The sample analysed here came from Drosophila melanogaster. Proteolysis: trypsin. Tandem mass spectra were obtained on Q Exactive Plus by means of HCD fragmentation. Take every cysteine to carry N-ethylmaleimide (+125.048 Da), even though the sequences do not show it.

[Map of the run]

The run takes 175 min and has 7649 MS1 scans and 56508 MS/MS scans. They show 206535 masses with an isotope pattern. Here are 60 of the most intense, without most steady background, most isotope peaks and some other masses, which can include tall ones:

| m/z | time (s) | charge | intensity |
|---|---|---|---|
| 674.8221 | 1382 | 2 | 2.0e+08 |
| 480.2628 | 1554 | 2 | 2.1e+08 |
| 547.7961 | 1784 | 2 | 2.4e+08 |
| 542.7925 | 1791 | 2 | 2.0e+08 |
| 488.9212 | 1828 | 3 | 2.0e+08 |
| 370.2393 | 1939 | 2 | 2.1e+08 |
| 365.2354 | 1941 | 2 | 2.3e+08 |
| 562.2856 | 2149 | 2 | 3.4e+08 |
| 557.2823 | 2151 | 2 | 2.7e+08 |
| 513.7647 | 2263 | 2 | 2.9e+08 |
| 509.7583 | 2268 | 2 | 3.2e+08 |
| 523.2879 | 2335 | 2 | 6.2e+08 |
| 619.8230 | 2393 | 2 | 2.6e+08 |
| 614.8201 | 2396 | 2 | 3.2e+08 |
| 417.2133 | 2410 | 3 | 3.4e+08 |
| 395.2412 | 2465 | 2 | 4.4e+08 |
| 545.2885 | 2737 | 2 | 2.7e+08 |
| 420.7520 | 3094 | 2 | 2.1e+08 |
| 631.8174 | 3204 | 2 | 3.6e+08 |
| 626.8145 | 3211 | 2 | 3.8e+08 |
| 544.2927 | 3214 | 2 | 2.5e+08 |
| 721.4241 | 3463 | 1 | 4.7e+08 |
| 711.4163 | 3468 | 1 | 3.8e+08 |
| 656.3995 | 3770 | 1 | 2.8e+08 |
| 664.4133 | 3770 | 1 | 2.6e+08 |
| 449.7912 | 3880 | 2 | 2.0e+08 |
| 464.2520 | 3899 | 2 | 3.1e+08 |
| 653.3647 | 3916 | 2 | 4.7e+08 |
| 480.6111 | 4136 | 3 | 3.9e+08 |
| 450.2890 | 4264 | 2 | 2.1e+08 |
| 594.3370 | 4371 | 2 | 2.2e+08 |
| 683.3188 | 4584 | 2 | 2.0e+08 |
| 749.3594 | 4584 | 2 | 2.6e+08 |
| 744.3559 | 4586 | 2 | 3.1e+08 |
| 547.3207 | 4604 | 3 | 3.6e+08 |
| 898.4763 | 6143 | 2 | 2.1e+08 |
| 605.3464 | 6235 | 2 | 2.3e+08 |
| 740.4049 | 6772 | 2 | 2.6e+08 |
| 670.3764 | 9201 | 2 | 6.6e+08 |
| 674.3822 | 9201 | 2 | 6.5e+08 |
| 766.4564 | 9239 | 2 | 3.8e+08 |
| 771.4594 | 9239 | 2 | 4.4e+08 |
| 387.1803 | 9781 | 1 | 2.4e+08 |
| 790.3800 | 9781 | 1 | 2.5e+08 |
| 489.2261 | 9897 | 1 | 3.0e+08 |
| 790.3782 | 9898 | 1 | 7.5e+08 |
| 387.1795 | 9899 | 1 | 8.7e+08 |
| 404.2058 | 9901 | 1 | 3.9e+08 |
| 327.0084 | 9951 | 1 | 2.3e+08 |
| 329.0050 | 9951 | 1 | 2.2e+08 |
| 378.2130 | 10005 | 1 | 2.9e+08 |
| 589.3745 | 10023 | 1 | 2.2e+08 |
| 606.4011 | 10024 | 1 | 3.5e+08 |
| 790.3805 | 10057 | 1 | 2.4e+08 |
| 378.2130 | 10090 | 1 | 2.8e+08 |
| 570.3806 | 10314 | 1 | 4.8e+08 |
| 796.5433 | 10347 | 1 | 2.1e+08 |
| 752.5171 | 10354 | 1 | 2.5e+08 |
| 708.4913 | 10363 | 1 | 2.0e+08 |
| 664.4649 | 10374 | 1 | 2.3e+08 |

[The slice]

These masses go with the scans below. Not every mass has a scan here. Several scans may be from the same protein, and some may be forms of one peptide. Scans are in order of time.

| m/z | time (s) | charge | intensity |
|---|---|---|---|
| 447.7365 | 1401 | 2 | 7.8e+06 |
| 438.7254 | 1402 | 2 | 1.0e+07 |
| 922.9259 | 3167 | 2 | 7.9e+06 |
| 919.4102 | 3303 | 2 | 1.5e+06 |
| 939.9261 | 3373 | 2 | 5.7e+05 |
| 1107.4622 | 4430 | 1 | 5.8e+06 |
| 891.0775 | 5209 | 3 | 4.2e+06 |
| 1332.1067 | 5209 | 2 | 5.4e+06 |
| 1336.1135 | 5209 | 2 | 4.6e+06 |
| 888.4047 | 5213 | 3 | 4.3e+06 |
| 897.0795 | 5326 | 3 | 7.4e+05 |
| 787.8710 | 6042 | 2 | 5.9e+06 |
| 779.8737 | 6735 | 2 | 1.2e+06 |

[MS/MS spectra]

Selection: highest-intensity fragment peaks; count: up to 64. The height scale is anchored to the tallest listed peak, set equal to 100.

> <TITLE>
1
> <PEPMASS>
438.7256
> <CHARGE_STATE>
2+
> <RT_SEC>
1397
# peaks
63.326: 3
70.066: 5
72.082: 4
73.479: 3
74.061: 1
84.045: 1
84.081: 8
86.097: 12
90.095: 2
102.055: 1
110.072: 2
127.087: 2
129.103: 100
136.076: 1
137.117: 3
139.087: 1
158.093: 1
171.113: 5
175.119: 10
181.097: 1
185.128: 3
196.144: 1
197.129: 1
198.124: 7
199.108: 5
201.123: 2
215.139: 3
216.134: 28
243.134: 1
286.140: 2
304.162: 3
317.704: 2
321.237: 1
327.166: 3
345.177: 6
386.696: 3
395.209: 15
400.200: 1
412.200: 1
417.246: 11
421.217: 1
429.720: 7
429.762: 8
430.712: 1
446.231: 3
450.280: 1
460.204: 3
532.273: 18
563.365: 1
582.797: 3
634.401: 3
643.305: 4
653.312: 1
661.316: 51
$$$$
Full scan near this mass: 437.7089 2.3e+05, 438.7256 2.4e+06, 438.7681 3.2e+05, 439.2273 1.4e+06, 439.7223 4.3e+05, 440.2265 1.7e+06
Rank 1: SKEDIER
Est. probability: 0.65
Next best: anything else (confidence 0.35)
Assignments:
- immonium E-H2O, 84.045
- immonium K-NH3, 84.081
- immonium L/I, 86.097
- immonium E, 102.055
- y1-NH3, 158.093
- y1, 175.119
- b2-H2O, 198.124
- b2-NH3, 199.108
- internal IE-CO, 215.139
- b2, 216.134
- internal IE, 243.134
- y2, 304.162
- b3-H2O, 327.166
- b3, 345.177
- y6-NH3 2+, 386.696
- y6 2+, 395.209
- y3, 417.246
- parent-H2O 2+, 429.720
- b4, 460.204
- y4, 532.273
- y5-H2O, 643.305
- y5, 661.316

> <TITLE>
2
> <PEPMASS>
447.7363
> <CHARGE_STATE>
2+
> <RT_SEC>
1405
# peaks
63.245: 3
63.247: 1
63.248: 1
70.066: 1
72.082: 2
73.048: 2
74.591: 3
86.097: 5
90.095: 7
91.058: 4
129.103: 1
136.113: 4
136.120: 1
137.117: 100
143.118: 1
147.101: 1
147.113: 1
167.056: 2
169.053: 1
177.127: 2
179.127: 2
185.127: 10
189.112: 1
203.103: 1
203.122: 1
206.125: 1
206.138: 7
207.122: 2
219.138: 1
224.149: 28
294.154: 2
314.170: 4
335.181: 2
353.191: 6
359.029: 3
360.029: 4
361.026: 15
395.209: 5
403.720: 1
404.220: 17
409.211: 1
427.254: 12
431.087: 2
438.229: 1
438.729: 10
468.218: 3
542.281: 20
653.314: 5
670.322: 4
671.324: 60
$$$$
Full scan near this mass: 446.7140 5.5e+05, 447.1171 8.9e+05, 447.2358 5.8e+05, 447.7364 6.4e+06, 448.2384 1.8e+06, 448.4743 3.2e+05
Rank 1: SK(+8.01)EDIER(+10.01)
Est. probability: 0.65
Next best: anything else (confidence 0.35)
Assignments:
- immonium L/I, 86.097
- y1, 185.127
- b2-H2O, 206.138
- b2-NH3, 207.122
- b2, 224.149
- y2, 314.170
- b3-H2O, 335.181
- b3, 353.191
- y6 2+, 404.220
- y3, 427.254
- parent-H2O 2+, 438.729
- b4, 468.218
- y4, 542.281
- y5-H2O, 653.314
- y5, 671.324

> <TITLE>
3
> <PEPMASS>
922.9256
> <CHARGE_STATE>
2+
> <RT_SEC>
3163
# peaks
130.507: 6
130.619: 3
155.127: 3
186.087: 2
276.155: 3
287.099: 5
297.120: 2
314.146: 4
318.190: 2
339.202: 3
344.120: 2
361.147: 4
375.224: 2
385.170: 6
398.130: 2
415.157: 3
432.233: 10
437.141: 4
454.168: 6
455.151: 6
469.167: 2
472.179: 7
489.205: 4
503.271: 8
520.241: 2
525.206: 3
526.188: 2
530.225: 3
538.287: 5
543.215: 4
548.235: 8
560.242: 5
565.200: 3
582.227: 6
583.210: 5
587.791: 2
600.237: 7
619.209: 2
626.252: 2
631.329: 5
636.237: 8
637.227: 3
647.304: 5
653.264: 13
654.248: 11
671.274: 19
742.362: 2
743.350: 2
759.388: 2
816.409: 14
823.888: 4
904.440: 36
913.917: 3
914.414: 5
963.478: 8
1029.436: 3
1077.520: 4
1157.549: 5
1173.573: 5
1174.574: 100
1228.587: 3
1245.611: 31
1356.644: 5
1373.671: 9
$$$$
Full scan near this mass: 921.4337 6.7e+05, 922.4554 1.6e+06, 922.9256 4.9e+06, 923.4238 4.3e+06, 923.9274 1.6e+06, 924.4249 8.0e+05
Rank 1: GGGDGQQAPNFGQQAGGYK(+8.01)
Est. probability: 0.99
Source protein: Heat shock protein 68 (Hsp68, O97125)
Assignments:
- y1, 155.127
- internal GQ, 186.087
- b4, 287.099
- internal GQQ, 314.146
- y2, 318.190
- b5, 344.120
- y4, 432.233
- b6-H2O, 454.168
- b6-NH3, 455.151
- b6, 472.179
- y5, 503.271
- b7-H2O, 582.227
- b7-NH3, 583.210
- y11 2+, 587.791
- b7, 600.237
- y6, 631.329
- b8-H2O, 653.264
- b8-NH3, 654.248
- b8, 671.274
- y7-NH3, 742.362
- y7, 759.388
- y8, 816.409
- parent-H2O 2+, 913.917
- parent-NH3 2+, 914.414
- y9, 963.478
- b11, 1029.436
- y10, 1077.520
- y11-NH3, 1157.549
- y11, 1174.574
- y12-NH3, 1228.587
- y12, 1245.611
- y13-NH3, 1356.644
- y13, 1373.671

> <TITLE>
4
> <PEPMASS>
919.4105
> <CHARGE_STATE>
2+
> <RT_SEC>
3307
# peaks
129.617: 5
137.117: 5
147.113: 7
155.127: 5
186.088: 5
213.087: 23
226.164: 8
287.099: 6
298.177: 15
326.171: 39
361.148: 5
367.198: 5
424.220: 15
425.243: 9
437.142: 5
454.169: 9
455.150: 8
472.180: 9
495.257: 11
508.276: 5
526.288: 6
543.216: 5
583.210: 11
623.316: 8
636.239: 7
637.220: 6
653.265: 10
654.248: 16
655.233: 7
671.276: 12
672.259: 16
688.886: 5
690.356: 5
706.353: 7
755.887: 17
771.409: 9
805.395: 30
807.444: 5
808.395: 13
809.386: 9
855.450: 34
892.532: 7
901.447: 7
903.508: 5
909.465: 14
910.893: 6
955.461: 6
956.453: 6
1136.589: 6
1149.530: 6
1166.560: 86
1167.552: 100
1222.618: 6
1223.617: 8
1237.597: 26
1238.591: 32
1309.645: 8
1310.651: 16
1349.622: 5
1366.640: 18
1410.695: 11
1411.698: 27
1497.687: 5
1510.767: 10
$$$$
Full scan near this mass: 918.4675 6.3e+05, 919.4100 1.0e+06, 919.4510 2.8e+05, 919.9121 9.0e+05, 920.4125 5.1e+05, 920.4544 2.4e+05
Rank 1: GGGDGQQ(+0.98)APNFGQQAGGYK
Est. probability: 0.50
Next best: GGGDGQQAPN(+0.98)FGQQAGGYK (confidence 0.40)
The fragments leave the site open.
Source protein: Heat shock protein 68 (Hsp68, O97125)
Assignments, taking the likeliest candidate:
- y1, 147.113
- internal AGG, 186.088
- b4, 287.099
- y3, 367.198
- y4, 424.220
- b6-H2O, 454.169
- b6-NH3, 455.150
- b6, 472.180
- y5, 495.257
- b7-H2O, 583.210
- y6, 623.316
- b8-H2O, 654.248
- b8-NH3, 655.233
- b8, 672.259
- y8, 808.395
- parent-NH3 2+, 910.893
- y9, 955.461
- y11-NH3, 1149.530
- y11, 1166.560
- y12, 1237.597
- y12 13C, 1238.591
- y13-NH3, 1349.622
- y13, 1366.640

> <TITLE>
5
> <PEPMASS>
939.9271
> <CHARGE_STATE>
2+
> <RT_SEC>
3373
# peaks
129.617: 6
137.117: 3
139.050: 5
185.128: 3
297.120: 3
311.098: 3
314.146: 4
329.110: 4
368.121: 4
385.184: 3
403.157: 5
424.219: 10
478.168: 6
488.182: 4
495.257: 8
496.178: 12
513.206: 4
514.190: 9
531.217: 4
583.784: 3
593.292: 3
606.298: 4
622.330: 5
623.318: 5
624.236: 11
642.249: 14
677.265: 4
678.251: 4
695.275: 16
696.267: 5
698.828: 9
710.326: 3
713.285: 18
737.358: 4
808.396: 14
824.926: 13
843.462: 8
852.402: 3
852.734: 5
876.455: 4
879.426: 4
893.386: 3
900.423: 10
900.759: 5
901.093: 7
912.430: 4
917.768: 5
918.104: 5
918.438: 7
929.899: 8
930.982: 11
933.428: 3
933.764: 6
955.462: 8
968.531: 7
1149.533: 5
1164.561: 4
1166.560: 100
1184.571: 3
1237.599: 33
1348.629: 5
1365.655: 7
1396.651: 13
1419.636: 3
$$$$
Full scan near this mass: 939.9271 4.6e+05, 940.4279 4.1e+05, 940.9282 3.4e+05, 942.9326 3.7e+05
Rank 1: (+42.01)-GGGDGQQAPNFGQQAGGYK
Est. probability: 0.45
Next best: anything else (confidence 0.55)
Source protein: Heat shock protein 68 (Hsp68, O97125), if the peptide is right
Assignments:
- b2-H2O, 139.050
- b4-H2O, 311.098
- internal GQQ, 314.146
- b4, 329.110
- b5-H2O, 368.121
- internal GQQA, 385.184
- y4, 424.219
- y5, 495.257
- b6-H2O, 496.178
- b6, 514.190
- y11 2+, 583.784
- y6, 623.318
- b7-H2O, 624.236
- b7, 642.249
- b8-H2O, 695.275
- b8, 713.285
- y8, 808.396
- y9, 955.462
- y11-NH3, 1149.533
- y11, 1166.560
- y12, 1237.599
- y13-NH3, 1348.629
- y13, 1365.655

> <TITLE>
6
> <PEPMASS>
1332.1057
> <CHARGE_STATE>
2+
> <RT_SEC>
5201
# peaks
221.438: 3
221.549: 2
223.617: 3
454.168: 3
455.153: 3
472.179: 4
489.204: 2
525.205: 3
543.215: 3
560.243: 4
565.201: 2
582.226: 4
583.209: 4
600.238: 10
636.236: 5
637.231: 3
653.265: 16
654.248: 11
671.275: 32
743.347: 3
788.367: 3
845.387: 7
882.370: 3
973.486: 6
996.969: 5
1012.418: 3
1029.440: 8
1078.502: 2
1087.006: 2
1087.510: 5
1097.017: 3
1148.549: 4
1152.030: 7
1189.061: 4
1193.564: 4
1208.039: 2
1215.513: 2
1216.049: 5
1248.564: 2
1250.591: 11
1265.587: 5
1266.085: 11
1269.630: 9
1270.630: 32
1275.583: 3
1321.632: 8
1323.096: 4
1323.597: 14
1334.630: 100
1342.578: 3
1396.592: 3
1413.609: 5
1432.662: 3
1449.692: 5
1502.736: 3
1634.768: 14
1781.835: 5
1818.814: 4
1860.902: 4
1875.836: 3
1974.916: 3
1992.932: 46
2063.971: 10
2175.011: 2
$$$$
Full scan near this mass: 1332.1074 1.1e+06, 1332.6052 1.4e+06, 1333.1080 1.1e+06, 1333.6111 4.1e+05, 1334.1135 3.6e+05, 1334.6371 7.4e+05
Against scan 3, the neutral mass is about 818.36 Da heavier. Shared peaks include scan 3's b6, b7, b8 and b11. Moved by the same mass: that scan's y1 to 973.486 (y9 here), y4 to 1250.591 (y12 here), y5 to 1321.632 (y13 here), y6 to 1449.692 (y14 here), y8 to 1634.768 (y16 here).
Rank 1: GGGDGQQAPNFGQQAGGYKGPTVEEVD
Est. probability: 0.99
Source protein: Heat shock protein 68 (Hsp68, O97125)
Assignments:
- b6-H2O, 454.168
- b6-NH3, 455.153
- b6, 472.179
- b7-H2O, 582.226
- b7-NH3, 583.209
- b7, 600.238
- b8-H2O, 653.265
- b8-NH3, 654.248
- b8, 671.275
- y7, 788.367
- y8, 845.387
- b10, 882.370
- y9, 973.486
- y19 2+, 996.969
- b11-NH3, 1012.418
- b11, 1029.440
- b23-NH3 2+, 1078.502
- b23 2+, 1087.006
- y21-H2O 2+, 1087.510
- y22-NH3 2+, 1152.030
- y23 2+, 1189.061
- y11, 1193.564
- b25 2+, 1216.049
- y12, 1250.591
- b26 2+, 1265.587
- y25-H2O 2+, 1266.085
- y13, 1321.632
- parent-H2O 2+, 1323.096
- parent-NH3 2+, 1323.597
- b14, 1342.578
- b15-NH3, 1396.592
- b15, 1413.609
- y14-NH3, 1432.662
- y14, 1449.692
- y16, 1634.768
- y17, 1781.835
- b19, 1818.814
- b20, 1875.836
- y19-H2O, 1974.916
- y19, 1992.932
- y20, 2063.971
- y21-NH3, 2175.011

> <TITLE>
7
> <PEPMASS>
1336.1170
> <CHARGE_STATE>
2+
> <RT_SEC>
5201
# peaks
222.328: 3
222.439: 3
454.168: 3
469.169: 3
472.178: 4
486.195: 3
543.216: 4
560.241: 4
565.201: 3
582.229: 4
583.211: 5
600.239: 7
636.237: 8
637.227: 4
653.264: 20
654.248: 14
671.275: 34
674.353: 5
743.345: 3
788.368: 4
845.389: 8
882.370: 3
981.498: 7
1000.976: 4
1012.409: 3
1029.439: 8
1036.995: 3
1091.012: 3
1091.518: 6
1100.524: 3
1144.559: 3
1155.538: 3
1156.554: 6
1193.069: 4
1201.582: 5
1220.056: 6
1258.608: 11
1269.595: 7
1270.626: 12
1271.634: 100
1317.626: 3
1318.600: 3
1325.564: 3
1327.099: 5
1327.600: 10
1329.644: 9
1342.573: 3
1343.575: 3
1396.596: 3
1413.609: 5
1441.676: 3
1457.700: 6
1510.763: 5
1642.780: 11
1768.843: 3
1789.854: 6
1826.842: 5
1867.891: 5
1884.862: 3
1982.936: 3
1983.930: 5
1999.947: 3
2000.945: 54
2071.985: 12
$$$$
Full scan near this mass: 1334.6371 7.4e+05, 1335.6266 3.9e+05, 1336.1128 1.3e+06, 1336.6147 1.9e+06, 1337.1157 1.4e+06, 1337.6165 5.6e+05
Relative to scan 6, the neutral mass is about 8.02 Da heavier. The peaks in common include scan 6's b7, b8, b10, b11, b14, b15, y7 and y8. Moved by the same mass, divided by the ion's charge: that scan's b19 to 1826.842, b23 2+ to 1091.012, b25 2+ to 1220.056, b26 2+ to 1269.595, y9 to 981.498.
Rank 1: GGGDGQQAPNFGQQAGGYK(+8.01)GPTVEEVD
Est. probability: 0.99
Source protein: Heat shock protein 68 (Hsp68, O97125)
Assignments:
- b6-H2O, 454.168
- b6, 472.178
- b7-H2O, 582.229
- b7-NH3, 583.211
- b7, 600.239
- b8-H2O, 653.264
- b8-NH3, 654.248
- b8, 671.275
- y7, 788.368
- y8, 845.389
- b10, 882.370
- y9, 981.498
- y19 2+, 1000.976
- b11-NH3, 1012.409
- b11, 1029.439
- b23 2+, 1091.012
- y21-H2O 2+, 1091.518
- y21 2+, 1100.524
- y10, 1144.559
- b24 2+, 1155.538
- y23 2+, 1193.069
- y11, 1201.582
- b25 2+, 1220.056
- y12, 1258.608
- b26 2+, 1269.595
- parent-H2O 2+, 1327.099
- parent-NH3 2+, 1327.600
- y13, 1329.644
- b14, 1342.573
- b14 13C, 1343.575
- b15-NH3, 1396.596
- b15, 1413.609
- y14, 1457.700
- y16, 1642.780
- y17, 1789.854
- b19, 1826.842
- y19-H2O, 1982.936
- y19-NH3, 1983.930
- y19, 2000.945
- y20, 2071.985

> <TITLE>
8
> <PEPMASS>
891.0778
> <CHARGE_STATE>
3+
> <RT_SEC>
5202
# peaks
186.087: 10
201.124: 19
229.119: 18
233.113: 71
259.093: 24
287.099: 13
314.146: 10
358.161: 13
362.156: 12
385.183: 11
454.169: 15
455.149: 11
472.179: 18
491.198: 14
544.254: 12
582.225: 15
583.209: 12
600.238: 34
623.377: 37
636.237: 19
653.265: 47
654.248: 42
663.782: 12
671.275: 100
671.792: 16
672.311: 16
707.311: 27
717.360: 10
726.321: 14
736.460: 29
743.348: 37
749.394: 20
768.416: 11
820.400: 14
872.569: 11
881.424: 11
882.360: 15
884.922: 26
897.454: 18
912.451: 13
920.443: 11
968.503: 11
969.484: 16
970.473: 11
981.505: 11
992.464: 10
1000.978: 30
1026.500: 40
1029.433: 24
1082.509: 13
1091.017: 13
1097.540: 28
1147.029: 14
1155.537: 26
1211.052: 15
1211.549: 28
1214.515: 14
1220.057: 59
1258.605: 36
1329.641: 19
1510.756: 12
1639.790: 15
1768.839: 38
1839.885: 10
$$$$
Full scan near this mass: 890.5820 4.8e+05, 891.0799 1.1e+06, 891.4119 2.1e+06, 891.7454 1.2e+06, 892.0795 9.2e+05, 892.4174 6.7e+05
The same neutral mass as scan 7, in a different charge state and at about the same time. The peaks in common include scan 7's b11, b23 2+, b24 2+, b25 2+, y9, y12, y13 and y19 2+.
Rank 1: GGGDGQQAPNFGQQAGGYK(+8.01)GPTVEEVD
Est. probability: 0.99
Source protein: Heat shock protein 68 (Hsp68, O97125)
Assignments:
- internal GQ, 186.087
- internal TV, 201.124
- internal VE, 229.119
- y2, 233.113
- internal EE, 259.093
- b4, 287.099
- internal GQQ, 314.146
- internal VEE, 358.161
- y3, 362.156
- internal GQQA, 385.183
- b6-H2O, 454.169
- b6-NH3, 455.149
- b6, 472.179
- y4, 491.198
- internal PNFGQ, 544.254
- b7-H2O, 582.225
- b7-NH3, 583.209
- b7, 600.238
- b8-H2O, 653.265
- b8-NH3, 654.248
- b8, 671.275
- internal PNFGQQ, 672.311
- y9, 981.505
- y19-NH3 2+, 992.464
- y19 2+, 1000.978
- b11, 1029.433
- b23-NH3 2+, 1082.509
- b23 2+, 1091.017
- b24-NH3 2+, 1147.029
- b24 2+, 1155.537
- b25-H2O 2+, 1211.052
- b25-NH3 2+, 1211.549
- b13, 1214.515
- b25 2+, 1220.057
- y12, 1258.605
- y13, 1329.641

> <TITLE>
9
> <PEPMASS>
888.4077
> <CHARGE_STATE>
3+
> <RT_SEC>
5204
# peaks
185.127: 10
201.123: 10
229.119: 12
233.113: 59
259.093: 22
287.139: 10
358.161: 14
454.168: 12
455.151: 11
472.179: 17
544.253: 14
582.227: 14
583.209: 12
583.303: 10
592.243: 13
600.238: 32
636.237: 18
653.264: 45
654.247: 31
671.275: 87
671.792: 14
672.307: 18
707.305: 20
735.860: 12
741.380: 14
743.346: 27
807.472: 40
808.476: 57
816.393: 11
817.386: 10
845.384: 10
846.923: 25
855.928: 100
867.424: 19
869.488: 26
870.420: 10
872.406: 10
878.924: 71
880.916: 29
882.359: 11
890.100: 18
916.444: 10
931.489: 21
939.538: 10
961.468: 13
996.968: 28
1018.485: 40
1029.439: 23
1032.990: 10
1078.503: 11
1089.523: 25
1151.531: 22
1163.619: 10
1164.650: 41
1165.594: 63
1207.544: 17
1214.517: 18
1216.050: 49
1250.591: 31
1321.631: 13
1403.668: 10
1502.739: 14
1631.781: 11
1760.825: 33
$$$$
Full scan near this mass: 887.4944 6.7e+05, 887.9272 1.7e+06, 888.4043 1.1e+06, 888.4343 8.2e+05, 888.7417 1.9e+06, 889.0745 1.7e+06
Same neutral mass as scan 6, at another charge and at about the same time. Shared peaks include scan 6's b7, b8, b11, b25 2+, y8, y12, y13 and y19 2+.
Rank 1: GGGDGQQAPNFGQQAGGYKGPTVEEVD
Est. probability: 0.90
Source protein: Heat shock protein 68 (Hsp68, O97125)
Assignments:
- y2, 233.113
- internal VEE, 358.161
- b6-H2O, 454.168
- b6-NH3, 455.151
- b6, 472.179
- internal PNFGQ, 544.253
- b7-H2O, 582.227
- b7-NH3, 583.209
- b7, 600.238
- b8-H2O, 653.264
- b8-NH3, 654.247
- b8, 671.275
- internal PNFGQQ, 672.307
- y8, 845.384
- y19 2+, 996.968
- b11, 1029.439
- b23-NH3 2+, 1078.503
- b24 2+, 1151.531
- b25-NH3 2+, 1207.544
- b13, 1214.517
- b25 2+, 1216.050
- y12, 1250.591
- y13, 1321.631

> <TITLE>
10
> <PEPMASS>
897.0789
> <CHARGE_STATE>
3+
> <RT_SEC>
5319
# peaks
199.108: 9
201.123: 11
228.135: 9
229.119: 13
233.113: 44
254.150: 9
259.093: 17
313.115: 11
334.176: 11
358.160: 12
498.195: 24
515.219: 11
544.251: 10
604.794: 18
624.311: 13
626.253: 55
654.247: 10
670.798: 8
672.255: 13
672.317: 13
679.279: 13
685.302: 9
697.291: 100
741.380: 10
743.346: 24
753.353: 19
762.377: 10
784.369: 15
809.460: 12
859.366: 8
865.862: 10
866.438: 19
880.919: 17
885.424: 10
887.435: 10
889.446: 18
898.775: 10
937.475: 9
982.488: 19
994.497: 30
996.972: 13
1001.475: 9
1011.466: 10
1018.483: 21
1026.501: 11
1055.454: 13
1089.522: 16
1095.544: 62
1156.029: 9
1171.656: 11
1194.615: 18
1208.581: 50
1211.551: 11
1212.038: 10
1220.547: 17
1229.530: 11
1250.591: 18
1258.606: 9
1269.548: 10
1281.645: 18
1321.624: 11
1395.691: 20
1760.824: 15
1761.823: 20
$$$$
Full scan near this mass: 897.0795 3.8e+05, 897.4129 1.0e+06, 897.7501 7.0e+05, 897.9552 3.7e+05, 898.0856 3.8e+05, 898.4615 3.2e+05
Rank 1: (+26.02)-GGGDGQQAPNFGQQAGGYKGPTVEEVD
Est. probability: 0.40
Next best: anything else (confidence 0.60)
Source protein: Heat shock protein 68 (Hsp68, O97125), if the peptide is right
Assignments:
- y2, 233.113
- b4, 313.115
- internal VEE, 358.160
- b6, 498.195
- internal PNFGQ, 544.251
- b7, 626.253
- b8-H2O, 679.279
- b8, 697.291
- y19 2+, 996.972
- b11, 1055.454
- b24-NH3 2+, 1156.029
- b25-NH3 2+, 1220.547
- y12, 1250.591
- y13, 1321.624

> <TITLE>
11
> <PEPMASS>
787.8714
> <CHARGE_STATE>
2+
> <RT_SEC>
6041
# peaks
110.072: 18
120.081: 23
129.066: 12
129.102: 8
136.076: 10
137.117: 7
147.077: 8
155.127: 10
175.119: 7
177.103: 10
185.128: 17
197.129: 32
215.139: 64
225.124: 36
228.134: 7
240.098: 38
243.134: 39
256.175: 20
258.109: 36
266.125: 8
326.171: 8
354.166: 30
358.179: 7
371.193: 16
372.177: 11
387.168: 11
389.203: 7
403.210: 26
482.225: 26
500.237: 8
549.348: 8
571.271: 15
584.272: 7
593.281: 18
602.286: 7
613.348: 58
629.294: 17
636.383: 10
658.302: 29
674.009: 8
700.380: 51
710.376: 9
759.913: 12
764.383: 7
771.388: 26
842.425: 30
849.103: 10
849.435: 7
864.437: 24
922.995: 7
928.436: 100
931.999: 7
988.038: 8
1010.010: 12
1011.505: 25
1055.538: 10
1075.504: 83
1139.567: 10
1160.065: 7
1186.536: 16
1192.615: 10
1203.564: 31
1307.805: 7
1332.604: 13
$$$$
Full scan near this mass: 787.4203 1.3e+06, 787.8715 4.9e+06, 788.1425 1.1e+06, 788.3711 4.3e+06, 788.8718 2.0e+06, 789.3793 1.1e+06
Rank 1: ELEQFCSPIM(+15.99)TK(+8.01)
Est. probability: 0.99
Source protein: Heat shock protein 68 (Hsp68, O97125)
Assignments:
- immonium F, 120.081
- y1-H2O, 137.117
- y1, 155.127
- a2, 215.139
- b2-H2O, 225.124
- internal EQ-H2O, 240.098
- b2, 243.134
- y2, 256.175
- internal EQ, 258.109
- b3-H2O, 354.166
- internal PIM(+15.99), 358.179
- internal LEQ, 371.193
- b3, 372.177
- y3, 403.210
- b4-H2O, 482.225
- b4, 500.237
- y5-CH4SO, 549.348
- y9-H2O 2+, 593.281
- y9 2+, 602.286
- y5, 613.348
- b5-H2O, 629.294
- y6-CH4SO, 636.383
- y6, 700.380
- y7-CH4SO, 864.437
- y7, 928.436
- y8-CH4SO, 1011.505
- y8, 1075.504
- y9-CH4SO, 1139.567
- y9-NH3, 1186.536
- y9, 1203.564
- y10, 1332.604

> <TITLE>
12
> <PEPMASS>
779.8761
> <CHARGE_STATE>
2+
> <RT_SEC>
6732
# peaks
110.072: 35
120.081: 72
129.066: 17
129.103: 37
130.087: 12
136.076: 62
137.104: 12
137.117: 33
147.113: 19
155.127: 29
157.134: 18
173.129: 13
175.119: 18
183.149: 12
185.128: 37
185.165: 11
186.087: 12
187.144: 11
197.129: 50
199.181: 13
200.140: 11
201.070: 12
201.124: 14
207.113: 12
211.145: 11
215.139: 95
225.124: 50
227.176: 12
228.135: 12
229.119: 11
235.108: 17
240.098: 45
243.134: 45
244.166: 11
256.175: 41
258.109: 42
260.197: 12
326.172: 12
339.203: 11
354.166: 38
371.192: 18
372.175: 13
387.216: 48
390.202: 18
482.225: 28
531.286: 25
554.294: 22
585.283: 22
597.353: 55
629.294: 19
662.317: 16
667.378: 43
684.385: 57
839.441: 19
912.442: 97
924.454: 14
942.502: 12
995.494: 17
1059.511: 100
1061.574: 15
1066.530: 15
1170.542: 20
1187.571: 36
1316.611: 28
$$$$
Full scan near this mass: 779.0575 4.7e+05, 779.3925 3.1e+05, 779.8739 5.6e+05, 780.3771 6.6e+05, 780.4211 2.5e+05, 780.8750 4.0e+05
Against scan 11, this peptide measures about 15.99 Da lighter. Shared peaks include scan 11's b2, b3, y1 and y2. Shifted by that mass: that scan's y3 to 387.216, y5 to 597.353, y6 to 684.385, y7 to 912.442, y8 to 1059.511.
Rank 1: ELEQFCSPIMTK(+8.01)
Est. probability: 0.99
Source protein: Heat shock protein 68 (Hsp68, O97125)
Assignments:
- immonium F, 120.081
- y1-H2O, 137.117
- y1, 155.127
- internal PI-CO, 183.149
- internal PI, 211.145
- a2, 215.139
- b2-H2O, 225.124
- internal EQ-H2O, 240.098
- b2, 243.134
- y2, 256.175
- internal EQ, 258.109
- b3-H2O, 354.166
- internal LEQ, 371.192
- b3, 372.175
- y3, 387.216
- b4-H2O, 482.225
- y9-H2O 2+, 585.283
- y5, 597.353
- b5-H2O, 629.294
- y6, 684.385
- y7, 912.442
- y8, 1059.511
- y9-NH3, 1170.542
- y9, 1187.571
- y10, 1316.611

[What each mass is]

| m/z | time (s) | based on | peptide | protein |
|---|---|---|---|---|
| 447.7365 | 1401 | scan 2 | SK(+8.01)EDIER(+10.01) (uncertain) | - |
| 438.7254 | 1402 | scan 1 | SKEDIER (uncertain) | - |
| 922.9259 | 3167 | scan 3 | GGGDGQQAPNFGQQAGGYK(+8.01) | Hsp68 |
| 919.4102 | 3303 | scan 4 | GGGDGQQ(+0.98)APNFGQQAGGYK (site uncertain) | Hsp68 |
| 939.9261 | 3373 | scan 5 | (+42.01)-GGGDGQQAPNFGQQAGGYK (only a guess) | Hsp68, if the peptide is right |
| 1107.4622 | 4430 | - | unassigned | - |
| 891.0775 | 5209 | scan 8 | GGGDGQQAPNFGQQAGGYK(+8.01)GPTVEEVD | Hsp68 |
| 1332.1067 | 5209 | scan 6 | GGGDGQQAPNFGQQAGGYKGPTVEEVD | Hsp68 |
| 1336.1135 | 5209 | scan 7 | GGGDGQQAPNFGQQAGGYK(+8.01)GPTVEEVD | Hsp68 |
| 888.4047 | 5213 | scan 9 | GGGDGQQAPNFGQQAGGYKGPTVEEVD | Hsp68 |
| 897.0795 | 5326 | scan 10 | (+26.02)-GGGDGQQAPNFGQQAGGYKGPTVEEVD (only a guess) | Hsp68, if the peptide is right |
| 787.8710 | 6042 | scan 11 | ELEQFCSPIM(+15.99)TK(+8.01) | Hsp68 |
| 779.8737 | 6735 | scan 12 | ELEQFCSPIMTK(+8.01) | Hsp68 |

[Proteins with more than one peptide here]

- Scans 3, 4, 6, 7, 8, 9, 11 and 12: 3 peptides of Heat shock protein 68 (Hsp68, O97125). These scans cover residues 594-605 and 609-635 of its 635 residues. Scans 5 and 10 may belong here too.